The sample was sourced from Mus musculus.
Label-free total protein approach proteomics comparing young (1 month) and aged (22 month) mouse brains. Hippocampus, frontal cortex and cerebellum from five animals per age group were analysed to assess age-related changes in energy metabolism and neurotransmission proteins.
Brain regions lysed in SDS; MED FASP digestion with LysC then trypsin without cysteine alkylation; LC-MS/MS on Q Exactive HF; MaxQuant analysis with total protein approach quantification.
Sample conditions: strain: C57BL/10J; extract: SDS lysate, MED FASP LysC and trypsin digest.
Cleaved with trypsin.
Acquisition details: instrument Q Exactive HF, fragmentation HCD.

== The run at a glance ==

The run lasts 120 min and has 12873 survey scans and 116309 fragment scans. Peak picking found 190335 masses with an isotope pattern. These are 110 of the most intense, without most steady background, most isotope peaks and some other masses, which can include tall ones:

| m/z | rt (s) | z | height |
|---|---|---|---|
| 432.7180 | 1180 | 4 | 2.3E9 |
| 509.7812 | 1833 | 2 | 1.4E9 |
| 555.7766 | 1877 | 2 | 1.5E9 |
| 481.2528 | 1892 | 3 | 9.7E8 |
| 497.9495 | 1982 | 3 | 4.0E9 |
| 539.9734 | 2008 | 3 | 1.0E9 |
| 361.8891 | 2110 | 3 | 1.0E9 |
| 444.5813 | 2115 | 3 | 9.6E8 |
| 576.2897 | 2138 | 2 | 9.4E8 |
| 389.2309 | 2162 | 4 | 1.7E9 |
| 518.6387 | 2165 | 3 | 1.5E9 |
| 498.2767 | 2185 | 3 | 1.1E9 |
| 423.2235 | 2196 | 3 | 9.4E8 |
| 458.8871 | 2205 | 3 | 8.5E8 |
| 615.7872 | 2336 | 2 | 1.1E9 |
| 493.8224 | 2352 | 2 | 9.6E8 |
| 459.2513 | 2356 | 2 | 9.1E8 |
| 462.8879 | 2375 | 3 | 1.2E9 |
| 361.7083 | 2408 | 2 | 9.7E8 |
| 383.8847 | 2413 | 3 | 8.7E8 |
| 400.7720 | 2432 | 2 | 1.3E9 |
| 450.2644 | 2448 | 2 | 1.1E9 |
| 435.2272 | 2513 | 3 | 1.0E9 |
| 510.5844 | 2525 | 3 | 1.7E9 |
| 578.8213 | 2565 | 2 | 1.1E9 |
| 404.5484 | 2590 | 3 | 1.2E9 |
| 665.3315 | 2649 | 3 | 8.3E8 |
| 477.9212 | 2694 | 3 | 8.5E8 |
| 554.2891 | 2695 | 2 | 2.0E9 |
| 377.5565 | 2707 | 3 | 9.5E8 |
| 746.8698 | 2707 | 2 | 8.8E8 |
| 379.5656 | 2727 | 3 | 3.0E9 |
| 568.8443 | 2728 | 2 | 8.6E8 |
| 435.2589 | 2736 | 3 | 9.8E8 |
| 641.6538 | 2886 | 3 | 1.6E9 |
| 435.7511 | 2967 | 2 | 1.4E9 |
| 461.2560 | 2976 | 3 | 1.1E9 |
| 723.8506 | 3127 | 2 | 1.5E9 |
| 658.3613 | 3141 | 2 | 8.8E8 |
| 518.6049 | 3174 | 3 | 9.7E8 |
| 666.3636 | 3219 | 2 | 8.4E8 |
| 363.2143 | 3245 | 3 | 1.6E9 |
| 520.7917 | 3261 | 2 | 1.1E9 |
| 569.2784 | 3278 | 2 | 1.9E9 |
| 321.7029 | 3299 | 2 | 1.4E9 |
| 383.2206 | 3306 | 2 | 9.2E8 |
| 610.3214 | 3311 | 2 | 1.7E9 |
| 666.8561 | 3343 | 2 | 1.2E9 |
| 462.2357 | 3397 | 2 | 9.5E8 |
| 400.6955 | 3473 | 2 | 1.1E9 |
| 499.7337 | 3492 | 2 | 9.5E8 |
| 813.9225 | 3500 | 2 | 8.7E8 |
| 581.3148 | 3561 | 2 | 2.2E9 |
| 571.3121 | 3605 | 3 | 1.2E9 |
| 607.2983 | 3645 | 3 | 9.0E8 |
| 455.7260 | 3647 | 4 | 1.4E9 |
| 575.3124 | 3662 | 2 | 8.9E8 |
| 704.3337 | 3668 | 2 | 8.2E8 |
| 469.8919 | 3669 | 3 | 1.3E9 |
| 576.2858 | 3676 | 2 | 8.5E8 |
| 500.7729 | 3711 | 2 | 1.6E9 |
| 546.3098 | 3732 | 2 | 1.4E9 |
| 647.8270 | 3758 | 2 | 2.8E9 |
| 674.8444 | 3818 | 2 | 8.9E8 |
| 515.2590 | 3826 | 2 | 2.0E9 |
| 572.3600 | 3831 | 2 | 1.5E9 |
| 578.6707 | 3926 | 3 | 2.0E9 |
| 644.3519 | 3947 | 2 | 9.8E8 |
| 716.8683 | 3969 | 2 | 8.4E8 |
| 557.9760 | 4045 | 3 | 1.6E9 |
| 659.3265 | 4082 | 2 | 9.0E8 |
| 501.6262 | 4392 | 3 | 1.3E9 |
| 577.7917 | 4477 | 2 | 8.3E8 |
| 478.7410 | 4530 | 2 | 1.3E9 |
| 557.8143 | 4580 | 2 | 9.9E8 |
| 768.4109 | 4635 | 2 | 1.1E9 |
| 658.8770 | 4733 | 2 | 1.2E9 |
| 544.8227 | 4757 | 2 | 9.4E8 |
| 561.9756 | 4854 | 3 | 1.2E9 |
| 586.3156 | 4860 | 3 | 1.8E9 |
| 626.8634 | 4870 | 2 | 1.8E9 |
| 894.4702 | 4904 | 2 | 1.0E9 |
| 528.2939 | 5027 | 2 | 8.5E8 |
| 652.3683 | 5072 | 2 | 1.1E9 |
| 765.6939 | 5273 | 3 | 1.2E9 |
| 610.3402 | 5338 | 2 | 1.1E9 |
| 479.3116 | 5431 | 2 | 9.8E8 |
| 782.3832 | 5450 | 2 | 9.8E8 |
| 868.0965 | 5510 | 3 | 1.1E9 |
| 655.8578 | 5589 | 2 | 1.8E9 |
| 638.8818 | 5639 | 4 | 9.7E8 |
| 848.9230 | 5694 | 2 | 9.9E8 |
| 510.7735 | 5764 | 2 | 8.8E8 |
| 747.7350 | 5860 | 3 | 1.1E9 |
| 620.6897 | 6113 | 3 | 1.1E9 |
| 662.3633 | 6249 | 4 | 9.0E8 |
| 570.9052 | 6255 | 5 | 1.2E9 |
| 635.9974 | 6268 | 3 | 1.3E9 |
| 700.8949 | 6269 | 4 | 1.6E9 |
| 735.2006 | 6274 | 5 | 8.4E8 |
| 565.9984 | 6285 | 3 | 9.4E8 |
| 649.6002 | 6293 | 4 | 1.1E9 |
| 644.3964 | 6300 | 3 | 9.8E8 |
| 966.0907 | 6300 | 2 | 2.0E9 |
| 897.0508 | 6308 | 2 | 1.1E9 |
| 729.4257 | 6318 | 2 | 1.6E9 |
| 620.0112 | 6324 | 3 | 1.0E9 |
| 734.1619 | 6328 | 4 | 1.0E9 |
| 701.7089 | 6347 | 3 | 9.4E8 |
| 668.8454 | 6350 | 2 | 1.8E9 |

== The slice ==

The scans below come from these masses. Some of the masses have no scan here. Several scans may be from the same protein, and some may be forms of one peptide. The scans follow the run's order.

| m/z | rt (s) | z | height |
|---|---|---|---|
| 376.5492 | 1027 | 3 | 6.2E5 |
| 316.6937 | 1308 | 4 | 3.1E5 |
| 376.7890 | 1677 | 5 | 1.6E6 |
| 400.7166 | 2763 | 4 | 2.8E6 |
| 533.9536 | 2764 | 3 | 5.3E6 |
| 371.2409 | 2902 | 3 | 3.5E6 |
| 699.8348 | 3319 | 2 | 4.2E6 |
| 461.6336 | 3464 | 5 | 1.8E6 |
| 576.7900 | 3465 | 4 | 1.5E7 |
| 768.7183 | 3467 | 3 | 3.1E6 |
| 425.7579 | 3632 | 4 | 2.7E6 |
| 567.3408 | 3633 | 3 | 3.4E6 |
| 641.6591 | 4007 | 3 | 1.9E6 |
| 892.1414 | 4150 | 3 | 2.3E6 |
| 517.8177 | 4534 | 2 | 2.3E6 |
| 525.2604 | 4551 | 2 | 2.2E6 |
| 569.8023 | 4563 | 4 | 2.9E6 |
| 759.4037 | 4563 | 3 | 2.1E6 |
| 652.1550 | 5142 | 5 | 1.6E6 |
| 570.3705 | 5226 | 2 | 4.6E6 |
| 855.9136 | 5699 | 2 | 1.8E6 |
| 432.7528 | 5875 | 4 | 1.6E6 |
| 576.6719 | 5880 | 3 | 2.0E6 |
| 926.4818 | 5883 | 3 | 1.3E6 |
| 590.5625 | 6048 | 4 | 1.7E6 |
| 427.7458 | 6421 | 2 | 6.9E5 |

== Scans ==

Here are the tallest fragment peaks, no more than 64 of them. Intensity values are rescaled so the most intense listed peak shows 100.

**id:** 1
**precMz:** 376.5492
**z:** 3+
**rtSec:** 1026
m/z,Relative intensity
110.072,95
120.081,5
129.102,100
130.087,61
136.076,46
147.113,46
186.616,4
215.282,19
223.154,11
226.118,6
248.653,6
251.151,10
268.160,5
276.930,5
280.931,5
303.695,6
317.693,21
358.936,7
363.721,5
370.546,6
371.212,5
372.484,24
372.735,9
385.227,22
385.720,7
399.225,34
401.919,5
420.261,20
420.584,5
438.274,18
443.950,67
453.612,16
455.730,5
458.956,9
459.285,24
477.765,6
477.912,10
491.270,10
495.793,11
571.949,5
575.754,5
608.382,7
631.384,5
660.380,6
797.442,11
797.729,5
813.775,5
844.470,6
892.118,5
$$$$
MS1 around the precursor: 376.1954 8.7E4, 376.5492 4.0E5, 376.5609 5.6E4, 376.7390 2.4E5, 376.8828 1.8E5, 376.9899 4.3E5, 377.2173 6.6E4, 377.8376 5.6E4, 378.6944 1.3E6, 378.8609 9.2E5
Ions assigned:
  147.11 y_1+
  495.79 y_8++
  251.15 b_2+
  268.16 b_4++
  317.69 b_5++
  797.44 b_6+
  399.23 b_6++
  491.27 b_8++
  129.10 y_1-H2O+
  130.09 y_1-NH3+
  223.15 a_2+
  370.55 prec-H2O+++
  110.07 immonium H
  136.08 immonium Y
Candidate peptides: {"HLQRVYPSK": "99%"}
Protein: WAS/WASL-interacting protein family member 2 (Wipf2, Q6PEV3)

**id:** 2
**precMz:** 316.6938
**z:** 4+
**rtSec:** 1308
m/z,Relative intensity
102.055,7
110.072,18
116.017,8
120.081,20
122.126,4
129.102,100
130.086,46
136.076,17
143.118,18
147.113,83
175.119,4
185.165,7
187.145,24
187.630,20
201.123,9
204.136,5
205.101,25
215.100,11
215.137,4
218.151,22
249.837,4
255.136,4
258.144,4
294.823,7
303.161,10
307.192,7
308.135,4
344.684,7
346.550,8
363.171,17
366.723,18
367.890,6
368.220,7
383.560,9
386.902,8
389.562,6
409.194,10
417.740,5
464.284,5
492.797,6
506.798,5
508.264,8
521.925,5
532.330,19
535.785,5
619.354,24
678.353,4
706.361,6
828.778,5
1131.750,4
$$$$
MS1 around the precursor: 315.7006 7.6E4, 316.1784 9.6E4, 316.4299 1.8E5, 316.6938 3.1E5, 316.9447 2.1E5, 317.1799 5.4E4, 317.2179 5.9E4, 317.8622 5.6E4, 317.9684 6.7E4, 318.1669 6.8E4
Ions assigned:
  147.11 y_1+
  218.15 y_2+
  409.19 b_3+
  205.10 b_3++
  508.26 b_4+
  303.16 b_5++
  706.36 b_6+
  129.10 y_1-H2O+
  130.09 y_1-NH3+
  201.12 y_2-NH3+
  344.68 b_6-H2O++
  110.07 immonium H
Candidate peptides: {"HRDVPTKLVAK": "99%"}
Protein: Phytanoyl-CoA hydroxylase-interacting protein (Phyhip, Q8K0S0)

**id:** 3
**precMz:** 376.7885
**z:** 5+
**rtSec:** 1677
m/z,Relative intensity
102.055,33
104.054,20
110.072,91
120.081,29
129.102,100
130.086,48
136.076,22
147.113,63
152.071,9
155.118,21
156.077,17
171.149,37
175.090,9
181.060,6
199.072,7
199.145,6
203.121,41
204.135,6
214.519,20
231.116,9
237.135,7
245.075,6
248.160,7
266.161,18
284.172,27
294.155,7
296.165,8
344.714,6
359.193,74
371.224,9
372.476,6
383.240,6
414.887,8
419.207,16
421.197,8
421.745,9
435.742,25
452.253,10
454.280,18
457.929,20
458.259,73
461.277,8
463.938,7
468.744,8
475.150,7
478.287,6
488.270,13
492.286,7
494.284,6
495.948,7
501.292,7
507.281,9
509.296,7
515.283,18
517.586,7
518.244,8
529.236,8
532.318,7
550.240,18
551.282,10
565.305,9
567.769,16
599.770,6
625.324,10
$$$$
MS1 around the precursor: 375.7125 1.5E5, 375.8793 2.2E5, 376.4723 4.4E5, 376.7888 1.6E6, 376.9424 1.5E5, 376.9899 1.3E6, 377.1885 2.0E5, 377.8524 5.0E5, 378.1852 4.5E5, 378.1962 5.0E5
Ions assigned: no ion series assigned
Candidate peptides: no peptide assigned

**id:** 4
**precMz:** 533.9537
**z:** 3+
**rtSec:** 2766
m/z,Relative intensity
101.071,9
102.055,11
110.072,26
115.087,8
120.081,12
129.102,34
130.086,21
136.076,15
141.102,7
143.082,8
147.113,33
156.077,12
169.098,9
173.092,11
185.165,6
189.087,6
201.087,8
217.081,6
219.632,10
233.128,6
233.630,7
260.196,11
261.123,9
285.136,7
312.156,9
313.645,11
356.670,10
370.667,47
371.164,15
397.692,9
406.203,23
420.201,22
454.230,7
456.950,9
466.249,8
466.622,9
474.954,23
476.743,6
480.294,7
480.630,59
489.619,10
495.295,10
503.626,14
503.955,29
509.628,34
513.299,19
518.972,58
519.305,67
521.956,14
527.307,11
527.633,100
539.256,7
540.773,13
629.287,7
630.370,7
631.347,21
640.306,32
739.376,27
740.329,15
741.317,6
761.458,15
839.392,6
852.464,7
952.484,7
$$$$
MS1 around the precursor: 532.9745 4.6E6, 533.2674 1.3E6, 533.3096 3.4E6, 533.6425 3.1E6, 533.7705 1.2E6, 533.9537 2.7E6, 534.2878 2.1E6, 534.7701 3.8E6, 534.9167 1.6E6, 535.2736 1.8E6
Ions assigned:
  147.11 y_1+
  260.20 y_2+
  761.46 y_6+
  466.25 b_4+
  233.63 b_4++
  285.14 b_5++
  313.65 b_6++
  740.33 b_7+
  370.67 b_7++
  839.39 b_8+
  420.20 b_8++
  952.48 b_9+
  476.74 b_9++
  540.77 b_10++
  129.10 y_1-H2O+
  130.09 y_1-NH3+
  631.35 y_5-NH3+
  101.07 immonium Q
  110.07 immonium H
  136.08 immonium Y
Candidate peptides: {"ARTHCGNVLQPYLK": "99%"}
Protein: Phytanoyl-CoA hydroxylase-interacting protein (Phyhip, Q8K0S0)

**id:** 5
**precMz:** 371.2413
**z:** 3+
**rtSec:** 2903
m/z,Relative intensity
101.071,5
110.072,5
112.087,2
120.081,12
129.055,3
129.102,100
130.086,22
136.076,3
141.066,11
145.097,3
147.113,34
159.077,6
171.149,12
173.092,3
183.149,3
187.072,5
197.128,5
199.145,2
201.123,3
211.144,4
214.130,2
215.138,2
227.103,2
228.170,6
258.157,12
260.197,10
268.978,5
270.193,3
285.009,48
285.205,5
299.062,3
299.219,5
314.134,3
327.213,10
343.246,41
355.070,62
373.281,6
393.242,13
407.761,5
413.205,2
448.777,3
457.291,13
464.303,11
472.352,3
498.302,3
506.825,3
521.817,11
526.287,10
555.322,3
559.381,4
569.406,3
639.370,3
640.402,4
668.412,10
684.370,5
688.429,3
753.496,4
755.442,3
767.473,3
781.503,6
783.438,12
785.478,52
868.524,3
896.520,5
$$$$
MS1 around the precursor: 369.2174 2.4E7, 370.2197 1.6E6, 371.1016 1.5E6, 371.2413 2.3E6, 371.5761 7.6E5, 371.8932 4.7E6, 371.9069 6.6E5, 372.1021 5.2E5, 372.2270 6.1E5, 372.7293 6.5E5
Ions assigned:
  147.11 y_1+
  260.20 y_2+
  373.28 y_3+
  472.35 y_4+
  559.38 y_5+
  688.43 y_6+
  785.48 y_7+
  393.24 y_7++
  457.29 y_8++
  506.83 y_9++
  199.15 b_2+
  129.10 y_1-H2O+
  130.09 y_1-NH3+
  767.47 y_7-H2O+
  448.78 y_8-NH3++
  171.15 a_2+
  314.13 internal PES
  413.21 internal PESV
  526.29 internal PESVL
  639.37 internal PESVLI
Candidate peptides: {"VVKPESVLIK": "99%"}
Protein: Symplekin (Sympk, Q80X82)

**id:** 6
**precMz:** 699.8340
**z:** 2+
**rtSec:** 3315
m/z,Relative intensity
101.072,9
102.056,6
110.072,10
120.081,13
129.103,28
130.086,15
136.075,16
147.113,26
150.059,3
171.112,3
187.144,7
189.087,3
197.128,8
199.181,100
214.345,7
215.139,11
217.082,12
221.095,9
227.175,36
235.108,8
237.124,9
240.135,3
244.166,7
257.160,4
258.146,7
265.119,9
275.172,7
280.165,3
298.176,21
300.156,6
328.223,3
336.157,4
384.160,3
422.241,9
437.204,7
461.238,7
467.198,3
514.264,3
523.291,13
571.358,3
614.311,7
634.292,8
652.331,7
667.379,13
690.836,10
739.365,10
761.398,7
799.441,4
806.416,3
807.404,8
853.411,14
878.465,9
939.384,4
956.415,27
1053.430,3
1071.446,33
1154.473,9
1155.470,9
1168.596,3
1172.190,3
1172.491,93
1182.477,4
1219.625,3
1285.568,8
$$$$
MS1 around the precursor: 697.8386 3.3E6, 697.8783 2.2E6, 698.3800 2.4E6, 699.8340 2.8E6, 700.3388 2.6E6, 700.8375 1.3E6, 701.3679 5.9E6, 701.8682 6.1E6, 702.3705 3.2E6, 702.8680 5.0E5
Ions assigned:
  147.11 y_1+
  275.17 y_2+
  422.24 y_3+
  523.29 y_4+
  652.33 y_5+
  739.37 y_6+
  853.41 y_7+
  956.42 y_8+
  1071.45 y_9+
  1172.49 y_10+
  1285.57 y_11+
  227.18 b_2+
  328.22 b_3+
  129.10 y_1-H2O+
  130.09 y_1-NH3+
  257.16 y_2-H2O+
  258.15 y_2-NH3+
  939.38 y_8-NH3+
  1053.43 y_9-H2O+
  1154.47 y_10-H2O+
  1155.47 y_10-NH3+
  634.29 y_11-H2O++
  199.18 a_2+
  187.14 internal LT-CO
  189.09 internal TD-CO
  197.13 internal LT-H2O
  215.14 internal LT
  217.08 internal TD
  101.07 immonium Q
  102.06 immonium E
  120.08 immonium F
Candidate peptides: {"LLTDCNSETFQK": "99%"}
Protein: Vacuolar protein sorting-associated protein 53 homolog (Vps53, Q8CCB4)

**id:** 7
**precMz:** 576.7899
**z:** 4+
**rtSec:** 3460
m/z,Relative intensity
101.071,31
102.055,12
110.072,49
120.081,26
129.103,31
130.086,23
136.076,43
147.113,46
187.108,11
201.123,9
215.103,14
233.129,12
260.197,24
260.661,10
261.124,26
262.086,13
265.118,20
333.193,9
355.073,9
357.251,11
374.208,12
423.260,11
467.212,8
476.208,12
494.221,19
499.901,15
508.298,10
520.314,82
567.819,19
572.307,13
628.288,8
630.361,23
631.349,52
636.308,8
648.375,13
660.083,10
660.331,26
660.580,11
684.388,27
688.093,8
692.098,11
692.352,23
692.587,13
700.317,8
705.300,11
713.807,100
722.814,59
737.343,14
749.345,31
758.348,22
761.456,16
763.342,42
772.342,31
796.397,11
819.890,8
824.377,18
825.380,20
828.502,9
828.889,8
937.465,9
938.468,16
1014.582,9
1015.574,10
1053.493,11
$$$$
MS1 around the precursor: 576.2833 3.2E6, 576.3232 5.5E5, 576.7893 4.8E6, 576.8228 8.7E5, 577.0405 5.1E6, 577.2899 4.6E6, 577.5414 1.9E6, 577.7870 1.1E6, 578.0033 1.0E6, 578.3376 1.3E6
Against scan 4, the neutral mass is about 704.29 Da heavier. Recurring here: scan 4's y_1+, y_2+ and y_6+. Moved by the same mass, divided by the ion's charge: that scan's b_7++ to 722.81 (b_12++ here), b_8++ to 772.34 (b_13++ here), b_9++ to 828.89 (b_14++ here).
Ions assigned:
  147.11 y_1+
  260.20 y_2+
  423.26 y_3+
  520.31 y_4+
  260.66 y_4++
  648.38 y_5+
  761.46 y_6+
  705.30 b_5+
  722.81 b_12++
  772.34 b_13++
  828.89 b_14++
  129.10 y_1-H2O+
  130.09 y_1-NH3+
  631.35 y_5-NH3+
  713.81 b_12-H2O++
  763.34 b_13-H2O++
  819.89 b_14-H2O++
  102.06 a_1+
  265.12 a_2+
  233.13 internal PY-CO
  261.12 internal PY
  374.21 internal PYL
  101.07 immonium Q
  110.07 immonium H
  120.08 immonium F
  136.08 immonium Y
Candidate peptides: {"EYFQHARTHCGNVLQPYLK": "90%"}
Protein: Phytanoyl-CoA hydroxylase-interacting protein (Phyhip, Q8K0S0)

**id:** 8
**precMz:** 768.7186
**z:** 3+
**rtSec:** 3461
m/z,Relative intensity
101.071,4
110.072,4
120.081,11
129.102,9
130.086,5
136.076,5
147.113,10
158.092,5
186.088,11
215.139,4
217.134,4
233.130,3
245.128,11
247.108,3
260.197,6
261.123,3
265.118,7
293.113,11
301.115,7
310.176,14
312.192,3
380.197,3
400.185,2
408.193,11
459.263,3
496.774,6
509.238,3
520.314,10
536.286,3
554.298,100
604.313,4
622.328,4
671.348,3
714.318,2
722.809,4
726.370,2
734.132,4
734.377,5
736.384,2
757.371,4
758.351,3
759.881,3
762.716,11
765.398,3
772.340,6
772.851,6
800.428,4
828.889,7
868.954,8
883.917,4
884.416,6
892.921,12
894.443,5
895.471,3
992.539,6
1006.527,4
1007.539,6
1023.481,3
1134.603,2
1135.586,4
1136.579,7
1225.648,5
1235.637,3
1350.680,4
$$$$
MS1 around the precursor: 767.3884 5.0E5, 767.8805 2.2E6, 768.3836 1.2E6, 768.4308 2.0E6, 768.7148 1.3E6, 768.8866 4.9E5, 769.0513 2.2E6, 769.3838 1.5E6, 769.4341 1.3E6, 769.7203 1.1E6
The same neutral mass as scan 7, at another charge and at about the same time. Recurring here: scan 7's b_12++, b_13++, b_14++, y_1+, y_2+ and y_4+.
Ions assigned:
  147.11 y_1+
  260.20 y_2+
  520.31 y_4+
  1134.60 y_10+
  800.43 y_14++
  868.95 y_15++
  622.33 y_16+++
  1006.53 y_17++
  671.35 y_17+++
  293.11 b_2+
  722.81 b_12++
  772.34 b_13++
  828.89 b_14++
  892.92 b_15++
  129.10 y_1-H2O+
  130.09 y_1-NH3+
  883.92 b_15-H2O++
  265.12 a_2+
  762.72 prec-H2O+++
  101.07 immonium Q
  110.07 immonium H
  120.08 immonium F
  136.08 immonium Y
  884.42 b_15-H2O++ isotope
Candidate peptides: {"EYFQHARTHCGNVLQPYLK": "99%"}
Protein: Phytanoyl-CoA hydroxylase-interacting protein (Phyhip, Q8K0S0)

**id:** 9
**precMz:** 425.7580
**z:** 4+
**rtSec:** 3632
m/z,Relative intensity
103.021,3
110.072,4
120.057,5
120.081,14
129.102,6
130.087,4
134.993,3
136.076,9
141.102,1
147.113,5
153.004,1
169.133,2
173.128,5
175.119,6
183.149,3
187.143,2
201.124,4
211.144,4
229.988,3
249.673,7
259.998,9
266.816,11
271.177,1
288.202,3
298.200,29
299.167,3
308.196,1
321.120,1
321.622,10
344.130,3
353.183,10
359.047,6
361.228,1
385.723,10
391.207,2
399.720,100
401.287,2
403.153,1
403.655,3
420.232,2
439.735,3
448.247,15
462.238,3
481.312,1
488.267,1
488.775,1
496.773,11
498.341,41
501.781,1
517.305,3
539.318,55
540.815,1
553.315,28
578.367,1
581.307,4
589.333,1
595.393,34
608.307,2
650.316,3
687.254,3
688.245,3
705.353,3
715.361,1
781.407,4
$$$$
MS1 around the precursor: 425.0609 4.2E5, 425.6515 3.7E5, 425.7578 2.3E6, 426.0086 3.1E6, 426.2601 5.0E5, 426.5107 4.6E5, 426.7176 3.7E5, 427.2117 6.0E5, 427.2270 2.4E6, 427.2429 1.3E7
Ions assigned:
  175.12 y_1+
  288.20 y_2+
  401.29 y_3+
  498.34 y_4+
  249.67 y_4++
  595.39 y_5+
  298.20 y_5++
  399.72 b_8++
  266.82 b_8+++
  448.25 b_9++
  299.17 b_9+++
  496.77 b_10++
  553.32 b_11++
  271.18 y_2-NH3+
  481.31 y_4-NH3+
  578.37 y_5-NH3+
  781.41 b_8-NH3+
  391.21 b_8-NH3++
  439.74 b_9-NH3++
  183.15 internal PL-CO
  211.14 internal PL
  308.20 internal PPL
Candidate peptides: {"TNRAARGAPPLPPILR": "99%"}
Protein: WAS/WASL-interacting protein family member 2 (Wipf2, Q6PEV3)

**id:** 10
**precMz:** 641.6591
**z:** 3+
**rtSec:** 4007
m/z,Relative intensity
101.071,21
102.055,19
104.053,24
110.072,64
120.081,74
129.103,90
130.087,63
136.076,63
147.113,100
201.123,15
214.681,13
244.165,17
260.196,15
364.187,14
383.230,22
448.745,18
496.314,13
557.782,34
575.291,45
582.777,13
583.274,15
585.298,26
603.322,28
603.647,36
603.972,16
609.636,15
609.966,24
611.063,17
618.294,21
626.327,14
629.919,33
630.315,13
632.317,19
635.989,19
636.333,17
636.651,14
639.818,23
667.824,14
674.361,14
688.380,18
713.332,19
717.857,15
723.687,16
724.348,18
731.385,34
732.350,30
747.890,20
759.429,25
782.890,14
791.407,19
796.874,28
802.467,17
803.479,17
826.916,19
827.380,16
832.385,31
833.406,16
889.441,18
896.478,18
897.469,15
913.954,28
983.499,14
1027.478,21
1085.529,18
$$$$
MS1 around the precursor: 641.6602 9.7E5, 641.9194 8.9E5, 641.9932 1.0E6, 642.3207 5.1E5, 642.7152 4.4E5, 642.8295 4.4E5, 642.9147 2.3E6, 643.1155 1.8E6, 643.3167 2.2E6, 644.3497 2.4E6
Ions assigned:
  147.11 y_1+
  260.20 y_2+
  688.38 y_6+
  759.43 y_7+
  896.48 y_8+
  448.75 y_8++
  983.50 y_9+
  713.33 b_6+
  827.38 b_7+
  1027.48 b_9+
  582.78 b_10++
  618.29 b_11++
  667.82 b_12++
  732.35 b_13++
  796.87 b_14++
  832.39 b_15++
  129.10 y_1-H2O+
  130.09 y_1-NH3+
  635.99 prec-NH3+++
  101.07 immonium Q
  102.06 immonium E
  110.07 immonium H
  583.27 b_10++ isotope
Candidate peptides: {"DERSPQNLSHAVEEALK": "99%"}
Protein: Symplekin (Sympk, Q80X82)

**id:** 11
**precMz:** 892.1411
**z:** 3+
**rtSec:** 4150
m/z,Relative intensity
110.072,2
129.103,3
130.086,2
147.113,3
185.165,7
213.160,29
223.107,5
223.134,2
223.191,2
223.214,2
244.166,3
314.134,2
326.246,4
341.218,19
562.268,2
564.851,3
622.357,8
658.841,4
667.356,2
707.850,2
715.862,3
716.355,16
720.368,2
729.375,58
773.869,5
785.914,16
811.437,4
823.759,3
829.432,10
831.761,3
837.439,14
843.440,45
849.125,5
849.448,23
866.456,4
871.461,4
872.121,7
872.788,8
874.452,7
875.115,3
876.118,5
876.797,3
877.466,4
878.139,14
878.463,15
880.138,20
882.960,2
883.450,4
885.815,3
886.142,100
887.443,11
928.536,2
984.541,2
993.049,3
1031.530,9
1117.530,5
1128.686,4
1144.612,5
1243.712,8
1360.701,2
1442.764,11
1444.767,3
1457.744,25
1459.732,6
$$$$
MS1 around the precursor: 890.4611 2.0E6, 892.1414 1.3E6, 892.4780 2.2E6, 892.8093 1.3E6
Ions assigned: no ion series assigned
Candidate peptides: none found

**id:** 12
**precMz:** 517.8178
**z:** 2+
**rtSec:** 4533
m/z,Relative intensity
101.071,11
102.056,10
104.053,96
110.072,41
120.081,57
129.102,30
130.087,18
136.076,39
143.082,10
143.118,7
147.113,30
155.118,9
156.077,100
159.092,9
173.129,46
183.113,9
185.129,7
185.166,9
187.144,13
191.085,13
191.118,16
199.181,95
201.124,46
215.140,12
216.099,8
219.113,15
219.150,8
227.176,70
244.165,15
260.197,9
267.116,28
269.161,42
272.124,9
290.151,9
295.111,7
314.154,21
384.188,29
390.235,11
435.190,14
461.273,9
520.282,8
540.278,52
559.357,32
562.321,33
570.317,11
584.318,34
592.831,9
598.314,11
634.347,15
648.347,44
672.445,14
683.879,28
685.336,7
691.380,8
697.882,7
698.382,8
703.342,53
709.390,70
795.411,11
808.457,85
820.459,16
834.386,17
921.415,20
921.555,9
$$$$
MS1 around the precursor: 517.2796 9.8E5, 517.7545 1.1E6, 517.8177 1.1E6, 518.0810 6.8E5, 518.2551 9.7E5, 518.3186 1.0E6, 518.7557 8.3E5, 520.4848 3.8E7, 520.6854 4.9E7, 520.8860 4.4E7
Ions assigned:
  147.11 y_1+
  390.24 y_4+
  461.27 y_5+
  562.32 y_6+
  709.39 y_7+
  808.46 y_8+
  227.18 b_2+
  129.10 y_1-H2O+
  130.09 y_1-NH3+
  691.38 y_7-H2O+
  199.18 a_2+
  216.10 internal ASG
  120.08 immonium F
Candidate peptides: {"LLVFTASGVK": "99%"}
Protein: Bifunctional polynucleotide phosphatase/kinase (Pnkp, Q9JLV6)

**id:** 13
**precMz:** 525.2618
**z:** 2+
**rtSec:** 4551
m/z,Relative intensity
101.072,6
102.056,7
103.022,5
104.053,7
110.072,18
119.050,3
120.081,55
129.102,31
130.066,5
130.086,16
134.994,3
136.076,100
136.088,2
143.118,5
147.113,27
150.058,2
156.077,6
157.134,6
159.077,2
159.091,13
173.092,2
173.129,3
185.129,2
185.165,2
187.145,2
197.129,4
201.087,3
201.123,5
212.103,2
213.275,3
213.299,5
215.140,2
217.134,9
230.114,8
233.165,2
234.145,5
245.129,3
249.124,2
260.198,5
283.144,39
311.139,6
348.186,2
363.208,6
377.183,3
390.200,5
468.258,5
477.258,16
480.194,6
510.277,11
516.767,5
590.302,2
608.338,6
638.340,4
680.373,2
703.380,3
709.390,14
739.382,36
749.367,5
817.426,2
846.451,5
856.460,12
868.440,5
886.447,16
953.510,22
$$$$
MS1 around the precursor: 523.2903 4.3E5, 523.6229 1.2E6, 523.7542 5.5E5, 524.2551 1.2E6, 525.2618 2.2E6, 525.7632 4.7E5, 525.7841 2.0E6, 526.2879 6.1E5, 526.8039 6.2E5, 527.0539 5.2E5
Ions assigned:
  147.11 y_1+
  260.20 y_2+
  363.21 y_3+
  510.28 y_4+
  638.34 y_5+
  739.38 y_6+
  886.45 y_7+
  311.14 b_2+
  129.10 y_1-H2O+
  130.09 y_1-NH3+
  868.44 y_7-H2O+
  283.14 a_2+
  212.10 internal TQ-H2O
  230.11 internal TQ
  249.12 internal FT
  377.18 internal FTQ
  480.19 internal TQFC
  101.07 immonium Q
  120.08 immonium F
  136.08 immonium Y
Candidate peptides: {"YFTQFCIK": "99%"}
Protein: Vacuolar protein sorting-associated protein 53 homolog (Vps53, Q8CCB4)

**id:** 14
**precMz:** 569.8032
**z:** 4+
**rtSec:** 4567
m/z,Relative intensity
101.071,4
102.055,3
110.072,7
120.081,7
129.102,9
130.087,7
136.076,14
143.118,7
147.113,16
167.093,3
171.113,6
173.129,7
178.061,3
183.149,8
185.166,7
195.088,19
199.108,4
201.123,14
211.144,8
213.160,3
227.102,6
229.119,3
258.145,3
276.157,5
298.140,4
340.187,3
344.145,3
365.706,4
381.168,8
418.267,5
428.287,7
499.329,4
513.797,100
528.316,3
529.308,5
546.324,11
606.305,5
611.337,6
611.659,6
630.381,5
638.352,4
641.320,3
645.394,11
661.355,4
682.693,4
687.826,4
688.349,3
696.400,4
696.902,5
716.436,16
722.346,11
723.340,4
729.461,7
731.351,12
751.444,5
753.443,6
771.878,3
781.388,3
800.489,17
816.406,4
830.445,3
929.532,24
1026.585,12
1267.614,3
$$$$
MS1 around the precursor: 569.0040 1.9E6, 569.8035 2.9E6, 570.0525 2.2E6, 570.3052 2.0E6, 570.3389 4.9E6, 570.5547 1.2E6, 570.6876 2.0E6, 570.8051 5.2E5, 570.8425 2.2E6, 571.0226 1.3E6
Ions assigned:
  147.11 y_1+
  418.27 y_4+
  546.32 y_5+
  645.39 y_6+
  716.44 y_7+
  195.09 b_2+
  381.17 b_3+
  641.32 b_5+
  606.31 b_10++
  731.35 b_12++
  816.41 b_14++
  129.10 y_1-H2O+
  130.09 y_1-NH3+
  201.12 y_4-NH3++
  528.32 y_5-H2O+
  722.35 b_12-H2O++
  771.88 b_13-H2O++
  167.09 a_2+
  258.15 internal SVA
  101.07 immonium Q
  102.06 immonium E
  110.07 immonium H
  120.08 immonium F
  136.08 immonium Y
Candidate peptides: {"GHWFLSPRTEYSVAVQTAVK": "99%"}
Protein: Phytanoyl-CoA hydroxylase-interacting protein (Phyhip, Q8K0S0)
Looks chimeric with: LPEAVQLIEK, charge 2, m/z 570.34; its peaks: b_2+ 211.14, y_2+ 276.16, b_3+ 340.19, y_5+ 630.38, b_6+ 638.35, y_7+ 800.49, y_8+ 929.53, y_9+ 1026.59

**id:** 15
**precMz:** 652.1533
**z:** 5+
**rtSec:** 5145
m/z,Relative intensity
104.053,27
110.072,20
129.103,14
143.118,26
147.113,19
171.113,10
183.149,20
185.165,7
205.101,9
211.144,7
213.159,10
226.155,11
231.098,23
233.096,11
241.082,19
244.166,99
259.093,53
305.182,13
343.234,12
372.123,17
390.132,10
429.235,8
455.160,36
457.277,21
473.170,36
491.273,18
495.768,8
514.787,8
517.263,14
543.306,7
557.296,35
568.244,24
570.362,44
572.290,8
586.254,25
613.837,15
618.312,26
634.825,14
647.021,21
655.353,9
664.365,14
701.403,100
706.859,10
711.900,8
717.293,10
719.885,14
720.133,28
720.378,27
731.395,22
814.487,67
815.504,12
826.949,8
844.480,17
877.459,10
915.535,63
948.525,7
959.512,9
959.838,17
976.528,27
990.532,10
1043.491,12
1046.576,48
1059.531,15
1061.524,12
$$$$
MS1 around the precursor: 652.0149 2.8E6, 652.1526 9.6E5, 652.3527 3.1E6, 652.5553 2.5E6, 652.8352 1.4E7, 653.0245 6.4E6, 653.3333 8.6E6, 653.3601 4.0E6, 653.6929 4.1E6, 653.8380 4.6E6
Ions assigned:
  147.11 y_1+
  815.50 y_8+
  948.53 y_17++
  959.51 y_25+++
  171.11 b_2+
  491.27 b_9++
  731.40 b_19+++
  129.10 y_1-H2O+
  143.12 a_2+
  104.05 immonium M
  110.07 immonium H
  959.84 y_25+++ isotope
Candidate peptides: {"AVPLPM[+15.9949]TVRGHWFLSPRTEYSVAVQTAVK": "90%"}
Protein: Phytanoyl-CoA hydroxylase-interacting protein (Phyhip, Q8K0S0)
Looks chimeric with: FPRYAEIVHLTLPDGTK, charge 3, m/z 653.02; its peaks: y_3+ 305.18, y_5+ 517.26, y_8+ 844.48, b_7+ 877.46, b_8+ 976.53

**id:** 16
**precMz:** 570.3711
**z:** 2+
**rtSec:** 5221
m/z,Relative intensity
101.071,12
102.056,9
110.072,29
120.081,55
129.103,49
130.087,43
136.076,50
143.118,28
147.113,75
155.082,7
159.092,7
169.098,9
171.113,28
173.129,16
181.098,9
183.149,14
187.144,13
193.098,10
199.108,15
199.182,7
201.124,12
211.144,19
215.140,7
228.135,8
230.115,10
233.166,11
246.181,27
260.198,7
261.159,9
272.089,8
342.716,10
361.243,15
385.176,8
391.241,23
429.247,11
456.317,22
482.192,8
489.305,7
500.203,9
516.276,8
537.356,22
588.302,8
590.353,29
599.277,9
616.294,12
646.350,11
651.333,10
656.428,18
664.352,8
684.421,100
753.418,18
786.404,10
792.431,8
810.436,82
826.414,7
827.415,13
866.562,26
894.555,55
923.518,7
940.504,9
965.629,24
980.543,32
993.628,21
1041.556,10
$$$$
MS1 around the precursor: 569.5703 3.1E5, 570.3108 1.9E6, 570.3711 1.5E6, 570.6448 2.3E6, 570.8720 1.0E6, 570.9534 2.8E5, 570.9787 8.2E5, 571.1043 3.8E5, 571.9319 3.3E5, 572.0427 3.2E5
Ions assigned: no ion series assigned
Candidate peptides: no peptide assigned

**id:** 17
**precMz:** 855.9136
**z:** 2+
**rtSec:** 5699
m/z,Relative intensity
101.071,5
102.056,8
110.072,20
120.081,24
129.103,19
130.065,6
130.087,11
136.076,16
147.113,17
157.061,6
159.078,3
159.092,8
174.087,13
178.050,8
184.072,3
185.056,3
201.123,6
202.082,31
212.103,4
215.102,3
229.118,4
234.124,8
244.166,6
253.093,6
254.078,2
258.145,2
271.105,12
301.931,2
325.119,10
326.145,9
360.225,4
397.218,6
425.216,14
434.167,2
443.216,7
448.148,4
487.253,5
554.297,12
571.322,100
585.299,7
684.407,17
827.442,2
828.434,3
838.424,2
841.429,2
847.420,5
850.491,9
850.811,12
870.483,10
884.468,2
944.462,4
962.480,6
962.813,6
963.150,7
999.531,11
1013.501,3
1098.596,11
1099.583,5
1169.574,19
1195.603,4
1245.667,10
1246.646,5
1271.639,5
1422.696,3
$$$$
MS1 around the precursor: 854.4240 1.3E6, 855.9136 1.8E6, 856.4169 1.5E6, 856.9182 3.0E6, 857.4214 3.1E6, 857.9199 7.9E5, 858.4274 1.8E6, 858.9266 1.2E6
Ions assigned: no ion series assigned
Candidate peptides: no confident match

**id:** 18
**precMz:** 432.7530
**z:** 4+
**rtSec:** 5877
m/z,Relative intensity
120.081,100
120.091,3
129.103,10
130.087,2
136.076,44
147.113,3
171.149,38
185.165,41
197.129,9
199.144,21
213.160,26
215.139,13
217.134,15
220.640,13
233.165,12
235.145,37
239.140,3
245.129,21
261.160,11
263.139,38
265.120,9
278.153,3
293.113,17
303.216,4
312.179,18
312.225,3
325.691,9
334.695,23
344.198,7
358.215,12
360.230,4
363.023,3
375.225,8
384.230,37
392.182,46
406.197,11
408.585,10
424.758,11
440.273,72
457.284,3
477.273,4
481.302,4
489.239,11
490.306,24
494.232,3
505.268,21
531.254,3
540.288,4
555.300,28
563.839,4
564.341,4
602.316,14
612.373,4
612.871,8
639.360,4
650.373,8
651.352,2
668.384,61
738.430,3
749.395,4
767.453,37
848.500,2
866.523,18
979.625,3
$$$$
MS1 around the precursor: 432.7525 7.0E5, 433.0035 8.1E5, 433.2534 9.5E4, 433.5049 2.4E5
Ions assigned:
  147.11 y_1+
  303.22 y_2+
  440.27 y_3+
  220.64 y_3++
  555.30 y_4+
  278.15 y_4++
  668.38 y_5+
  334.70 y_5++
  767.45 y_6+
  384.23 y_6++
  866.52 y_7+
  490.31 y_8++
  563.84 y_9++
  408.59 y_10+++
  263.14 b_2+
  392.18 b_3+
  505.27 b_4+
  602.32 b_5+
  129.10 y_1-H2O+
  130.09 y_1-NH3+
  650.37 y_5-H2O+
  651.35 y_5-NH3+
  325.69 y_5-H2O++
  375.23 y_6-H2O++
  424.76 y_7-H2O++
  481.30 y_8-H2O++
  245.13 b_2-H2O+
  235.15 a_2+
  477.27 a_4+
  171.15 internal VV-CO
  185.17 internal IV-CO
  199.14 internal VV
  213.16 internal IV
  233.17 internal FI-CO
  261.16 internal FI
  265.12 internal YE-CO
  293.11 internal YE
  358.22 internal LPF
  360.23 internal FIV
  406.20 internal YEL
  457.28 internal PFIV
  120.08 immonium F
  136.08 immonium Y
  564.34 y_9++ isotope
Candidate peptides: {"VYELPFIVVLDHRK": "99%"}
Protein: Diacylglycerol lipase-beta (Daglb, Q91WC9)

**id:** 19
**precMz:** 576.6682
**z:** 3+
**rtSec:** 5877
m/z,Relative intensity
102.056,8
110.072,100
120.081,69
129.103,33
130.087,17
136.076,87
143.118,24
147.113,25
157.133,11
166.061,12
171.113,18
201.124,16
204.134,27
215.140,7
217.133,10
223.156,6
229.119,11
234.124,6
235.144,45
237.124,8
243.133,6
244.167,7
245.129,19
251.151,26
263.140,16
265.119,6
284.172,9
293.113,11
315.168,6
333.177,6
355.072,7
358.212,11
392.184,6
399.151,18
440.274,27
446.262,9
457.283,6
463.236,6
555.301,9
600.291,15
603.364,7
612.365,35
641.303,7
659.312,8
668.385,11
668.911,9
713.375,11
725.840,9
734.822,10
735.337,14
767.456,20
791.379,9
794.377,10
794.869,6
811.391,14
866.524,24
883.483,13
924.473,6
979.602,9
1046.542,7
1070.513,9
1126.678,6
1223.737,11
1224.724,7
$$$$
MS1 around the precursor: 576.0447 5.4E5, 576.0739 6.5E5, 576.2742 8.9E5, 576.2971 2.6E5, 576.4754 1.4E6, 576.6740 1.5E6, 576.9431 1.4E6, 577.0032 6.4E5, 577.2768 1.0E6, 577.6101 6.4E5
Same neutral mass as scan 18, at another charge and at about the same time. The peaks in common include that scan's b_2+, b_3+, y_1+, y_3+, y_4+, y_5+, y_6+ and y_7+.
Ions assigned:
  147.11 y_1+
  440.27 y_3+
  555.30 y_4+
  668.39 y_5+
  767.46 y_6+
  866.52 y_7+
  979.60 y_8+
  1126.68 y_9+
  1223.74 y_10+
  612.37 y_10++
  668.91 y_11++
  263.14 b_2+
  392.18 b_3+
  129.10 y_1-H2O+
  130.09 y_1-NH3+
  603.36 y_10-H2O++
  245.13 b_2-H2O+
  235.14 a_2+
  201.12 internal LD-CO
  215.14 internal EL-CO
  229.12 internal LD
  243.13 internal EL
  265.12 internal YE-CO
  293.11 internal YE
  358.21 internal LPF
  457.28 internal PFIV
  102.06 immonium E
  110.07 immonium H
  120.08 immonium F
  136.08 immonium Y
Candidate peptides: {"VYELPFIVVLDHRK": "98%"}
Protein: Diacylglycerol lipase-beta (Daglb, Q91WC9)

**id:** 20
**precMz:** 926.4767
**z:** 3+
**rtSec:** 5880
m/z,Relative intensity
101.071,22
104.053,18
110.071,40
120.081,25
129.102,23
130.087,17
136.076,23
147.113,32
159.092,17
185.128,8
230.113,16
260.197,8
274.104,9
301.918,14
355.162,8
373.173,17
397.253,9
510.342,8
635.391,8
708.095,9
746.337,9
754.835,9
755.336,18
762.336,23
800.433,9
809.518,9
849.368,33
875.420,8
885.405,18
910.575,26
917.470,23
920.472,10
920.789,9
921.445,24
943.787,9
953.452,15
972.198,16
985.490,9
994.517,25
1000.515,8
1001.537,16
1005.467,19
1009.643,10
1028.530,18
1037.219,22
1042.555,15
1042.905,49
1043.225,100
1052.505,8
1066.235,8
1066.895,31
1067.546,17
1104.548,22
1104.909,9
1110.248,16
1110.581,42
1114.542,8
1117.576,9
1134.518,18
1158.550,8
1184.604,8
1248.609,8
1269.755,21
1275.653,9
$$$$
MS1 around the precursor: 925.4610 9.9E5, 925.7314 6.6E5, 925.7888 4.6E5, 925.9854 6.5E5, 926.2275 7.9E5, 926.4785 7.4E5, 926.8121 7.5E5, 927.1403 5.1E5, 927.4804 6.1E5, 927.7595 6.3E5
Ions assigned:
  147.11 y_1+
  260.20 y_2+
  397.25 y_3+
  510.34 y_4+
  809.52 y_7+
  910.58 y_8+
  1009.64 y_9+
  1269.76 y_11+
  635.39 y_11++
  800.43 y_14++
  885.41 b_7+
  754.84 b_13++
  129.10 y_1-H2O+
  130.09 y_1-NH3+
  920.47 prec-H2O+++
  920.79 prec-NH3+++
  101.07 immonium Q
  104.05 immonium M
  110.07 immonium H
  136.08 immonium Y
  159.09 immonium W
Candidate peptides: {"MPWQNVEHVGDQSPYVTSVILHIK": "90%"}
Protein: Vacuolar protein sorting-associated protein 53 homolog (Vps53, Q8CCB4)

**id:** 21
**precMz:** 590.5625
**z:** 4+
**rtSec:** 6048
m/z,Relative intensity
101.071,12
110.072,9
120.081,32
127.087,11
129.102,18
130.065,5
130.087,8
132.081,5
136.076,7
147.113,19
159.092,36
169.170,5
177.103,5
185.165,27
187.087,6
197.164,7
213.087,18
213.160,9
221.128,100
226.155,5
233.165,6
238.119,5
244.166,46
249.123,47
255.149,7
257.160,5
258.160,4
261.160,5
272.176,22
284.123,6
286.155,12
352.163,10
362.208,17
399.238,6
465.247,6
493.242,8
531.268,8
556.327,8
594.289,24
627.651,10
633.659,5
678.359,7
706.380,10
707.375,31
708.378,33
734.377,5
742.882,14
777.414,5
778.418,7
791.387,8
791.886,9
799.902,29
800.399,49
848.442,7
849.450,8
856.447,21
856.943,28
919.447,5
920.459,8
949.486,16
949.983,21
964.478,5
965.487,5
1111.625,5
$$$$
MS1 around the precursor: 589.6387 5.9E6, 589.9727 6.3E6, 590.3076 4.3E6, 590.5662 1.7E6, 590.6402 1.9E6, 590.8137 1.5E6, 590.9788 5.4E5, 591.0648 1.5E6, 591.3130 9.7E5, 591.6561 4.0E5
Ions assigned:
  147.11 y_1+
  493.24 y_4+
  556.33 y_9++
  678.36 y_11++
  742.88 y_12++
  799.90 y_13++
  856.45 y_14++
  949.49 y_15++
  249.12 b_2+
  362.21 b_3+
  129.10 y_1-H2O+
  130.09 y_1-NH3+
  257.16 y_2-H2O+
  238.12 y_4-H2O++
  791.39 y_13-NH3++
  221.13 a_2+
  185.17 internal LV-CO
  213.16 internal LV
  233.17 internal FL-CO
  258.16 internal VW-CO
  261.16 internal FL
  286.16 internal VW
  399.24 internal LVW
  101.07 immonium Q
  110.07 immonium H
  120.08 immonium F
  159.09 immonium W
  791.89 y_13-NH3++ isotope
  800.40 y_13++ isotope
  856.94 y_14++ isotope
  949.98 y_15++ isotope
Candidate peptides: {"TFLVWINEEDHLRVISMQK as its M+1 isotope": "90%"}
Protein: Creatine kinase B-type (Ckb, Q04447)
Looks chimeric with: DVHLEIPDAADSFIPK, charge 3, m/z 589.64; its peaks: y_2+ 244.17, b_3+ 352.16, b_4+ 465.25, b_5+ 594.29, y_6+ 706.38, b_6+ 707.38, y_7+ 777.41, b_8+ 919.45

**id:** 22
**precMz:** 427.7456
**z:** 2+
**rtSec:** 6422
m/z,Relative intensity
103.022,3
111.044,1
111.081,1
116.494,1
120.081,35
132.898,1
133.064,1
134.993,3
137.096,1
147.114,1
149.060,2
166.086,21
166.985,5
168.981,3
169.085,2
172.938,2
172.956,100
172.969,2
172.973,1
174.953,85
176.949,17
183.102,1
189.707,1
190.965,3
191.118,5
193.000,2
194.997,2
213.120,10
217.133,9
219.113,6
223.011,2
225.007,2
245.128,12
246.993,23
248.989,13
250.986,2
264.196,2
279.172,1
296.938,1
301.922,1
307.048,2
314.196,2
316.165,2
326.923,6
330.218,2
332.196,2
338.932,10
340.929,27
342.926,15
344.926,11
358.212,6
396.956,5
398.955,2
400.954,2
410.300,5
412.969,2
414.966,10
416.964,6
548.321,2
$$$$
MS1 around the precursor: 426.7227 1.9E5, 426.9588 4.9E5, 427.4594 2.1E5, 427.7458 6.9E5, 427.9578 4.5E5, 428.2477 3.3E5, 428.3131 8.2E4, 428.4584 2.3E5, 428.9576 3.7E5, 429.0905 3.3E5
Ions assigned: no ion series assigned
Candidate peptides: unidentified

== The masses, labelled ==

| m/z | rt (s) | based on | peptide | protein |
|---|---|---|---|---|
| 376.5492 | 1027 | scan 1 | HLQRVYPSK | Wipf2 |
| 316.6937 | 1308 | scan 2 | HRDVPTKLVAK | Phyhip |
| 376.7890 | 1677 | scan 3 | unlabelled | - |
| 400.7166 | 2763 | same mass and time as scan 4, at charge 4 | ARTHCGNVLQPYLK | Phyhip |
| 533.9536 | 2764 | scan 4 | ARTHCGNVLQPYLK | Phyhip |
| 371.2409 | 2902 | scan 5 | VVKPESVLIK | Sympk |
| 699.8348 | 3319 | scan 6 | LLTDCNSETFQK | Vps53 |
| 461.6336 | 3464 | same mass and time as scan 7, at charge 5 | EYFQHARTHCGNVLQPYLK | Phyhip |
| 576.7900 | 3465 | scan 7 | EYFQHARTHCGNVLQPYLK | Phyhip |
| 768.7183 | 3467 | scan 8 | EYFQHARTHCGNVLQPYLK | Phyhip |
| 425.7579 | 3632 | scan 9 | TNRAARGAPPLPPILR | Wipf2 |
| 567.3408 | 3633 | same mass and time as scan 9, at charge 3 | TNRAARGAPPLPPILR | Wipf2 |
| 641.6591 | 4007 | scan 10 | DERSPQNLSHAVEEALK | Sympk |
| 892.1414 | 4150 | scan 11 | unlabelled | - |
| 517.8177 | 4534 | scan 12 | LLVFTASGVK | Pnkp |
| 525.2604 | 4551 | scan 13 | YFTQFCIK | Vps53 |
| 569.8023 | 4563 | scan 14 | GHWFLSPRTEYSVAVQTAVK | Phyhip |
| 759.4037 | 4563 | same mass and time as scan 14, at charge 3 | GHWFLSPRTEYSVAVQTAVK | Phyhip |
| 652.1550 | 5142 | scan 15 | AVPLPM[+15.9949]TVRGHWFLSPRTEYSVAVQTAVK | Phyhip |
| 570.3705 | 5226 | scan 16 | unlabelled | - |
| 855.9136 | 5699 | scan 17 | unlabelled | - |
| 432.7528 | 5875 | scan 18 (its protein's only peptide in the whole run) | VYELPFIVVLDHRK | Daglb (rests on one peptide) |
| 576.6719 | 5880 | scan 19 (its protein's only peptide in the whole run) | VYELPFIVVLDHRK | Daglb (rests on one peptide) |
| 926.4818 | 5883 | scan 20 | MPWQNVEHVGDQSPYVTSVILHIK | Vps53 |
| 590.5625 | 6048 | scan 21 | TFLVWINEEDHLRVISMQK as its M+1 isotope | Ckb |
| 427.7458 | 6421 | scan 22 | unlabelled | - |

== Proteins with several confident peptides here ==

- Scans 1 and 9: 2 peptides of WAS/WASL-interacting protein family member 2 (Wipf2, Q6PEV3). These scans cover residues 416-440 of its 440 residues.
- Scans 2, 4, 7, 8, 14 and 15: 5 peptides of Phytanoyl-CoA hydroxylase-interacting protein (Phyhip, Q8K0S0). These scans cover residues 54-93 and 147-165 of its 330 residues.
- Scans 5 and 10: 2 peptides of Symplekin (Sympk, Q80X82). These scans cover residues 481-490 and 1257-1273 of its 1288 residues.
- Scans 6, 13 and 20: 3 peptides of Vacuolar protein sorting-associated protein 53 homolog (Vps53, Q8CCB4). These scans cover residues 623-646, 662-669 and 760-771 of its 832 residues.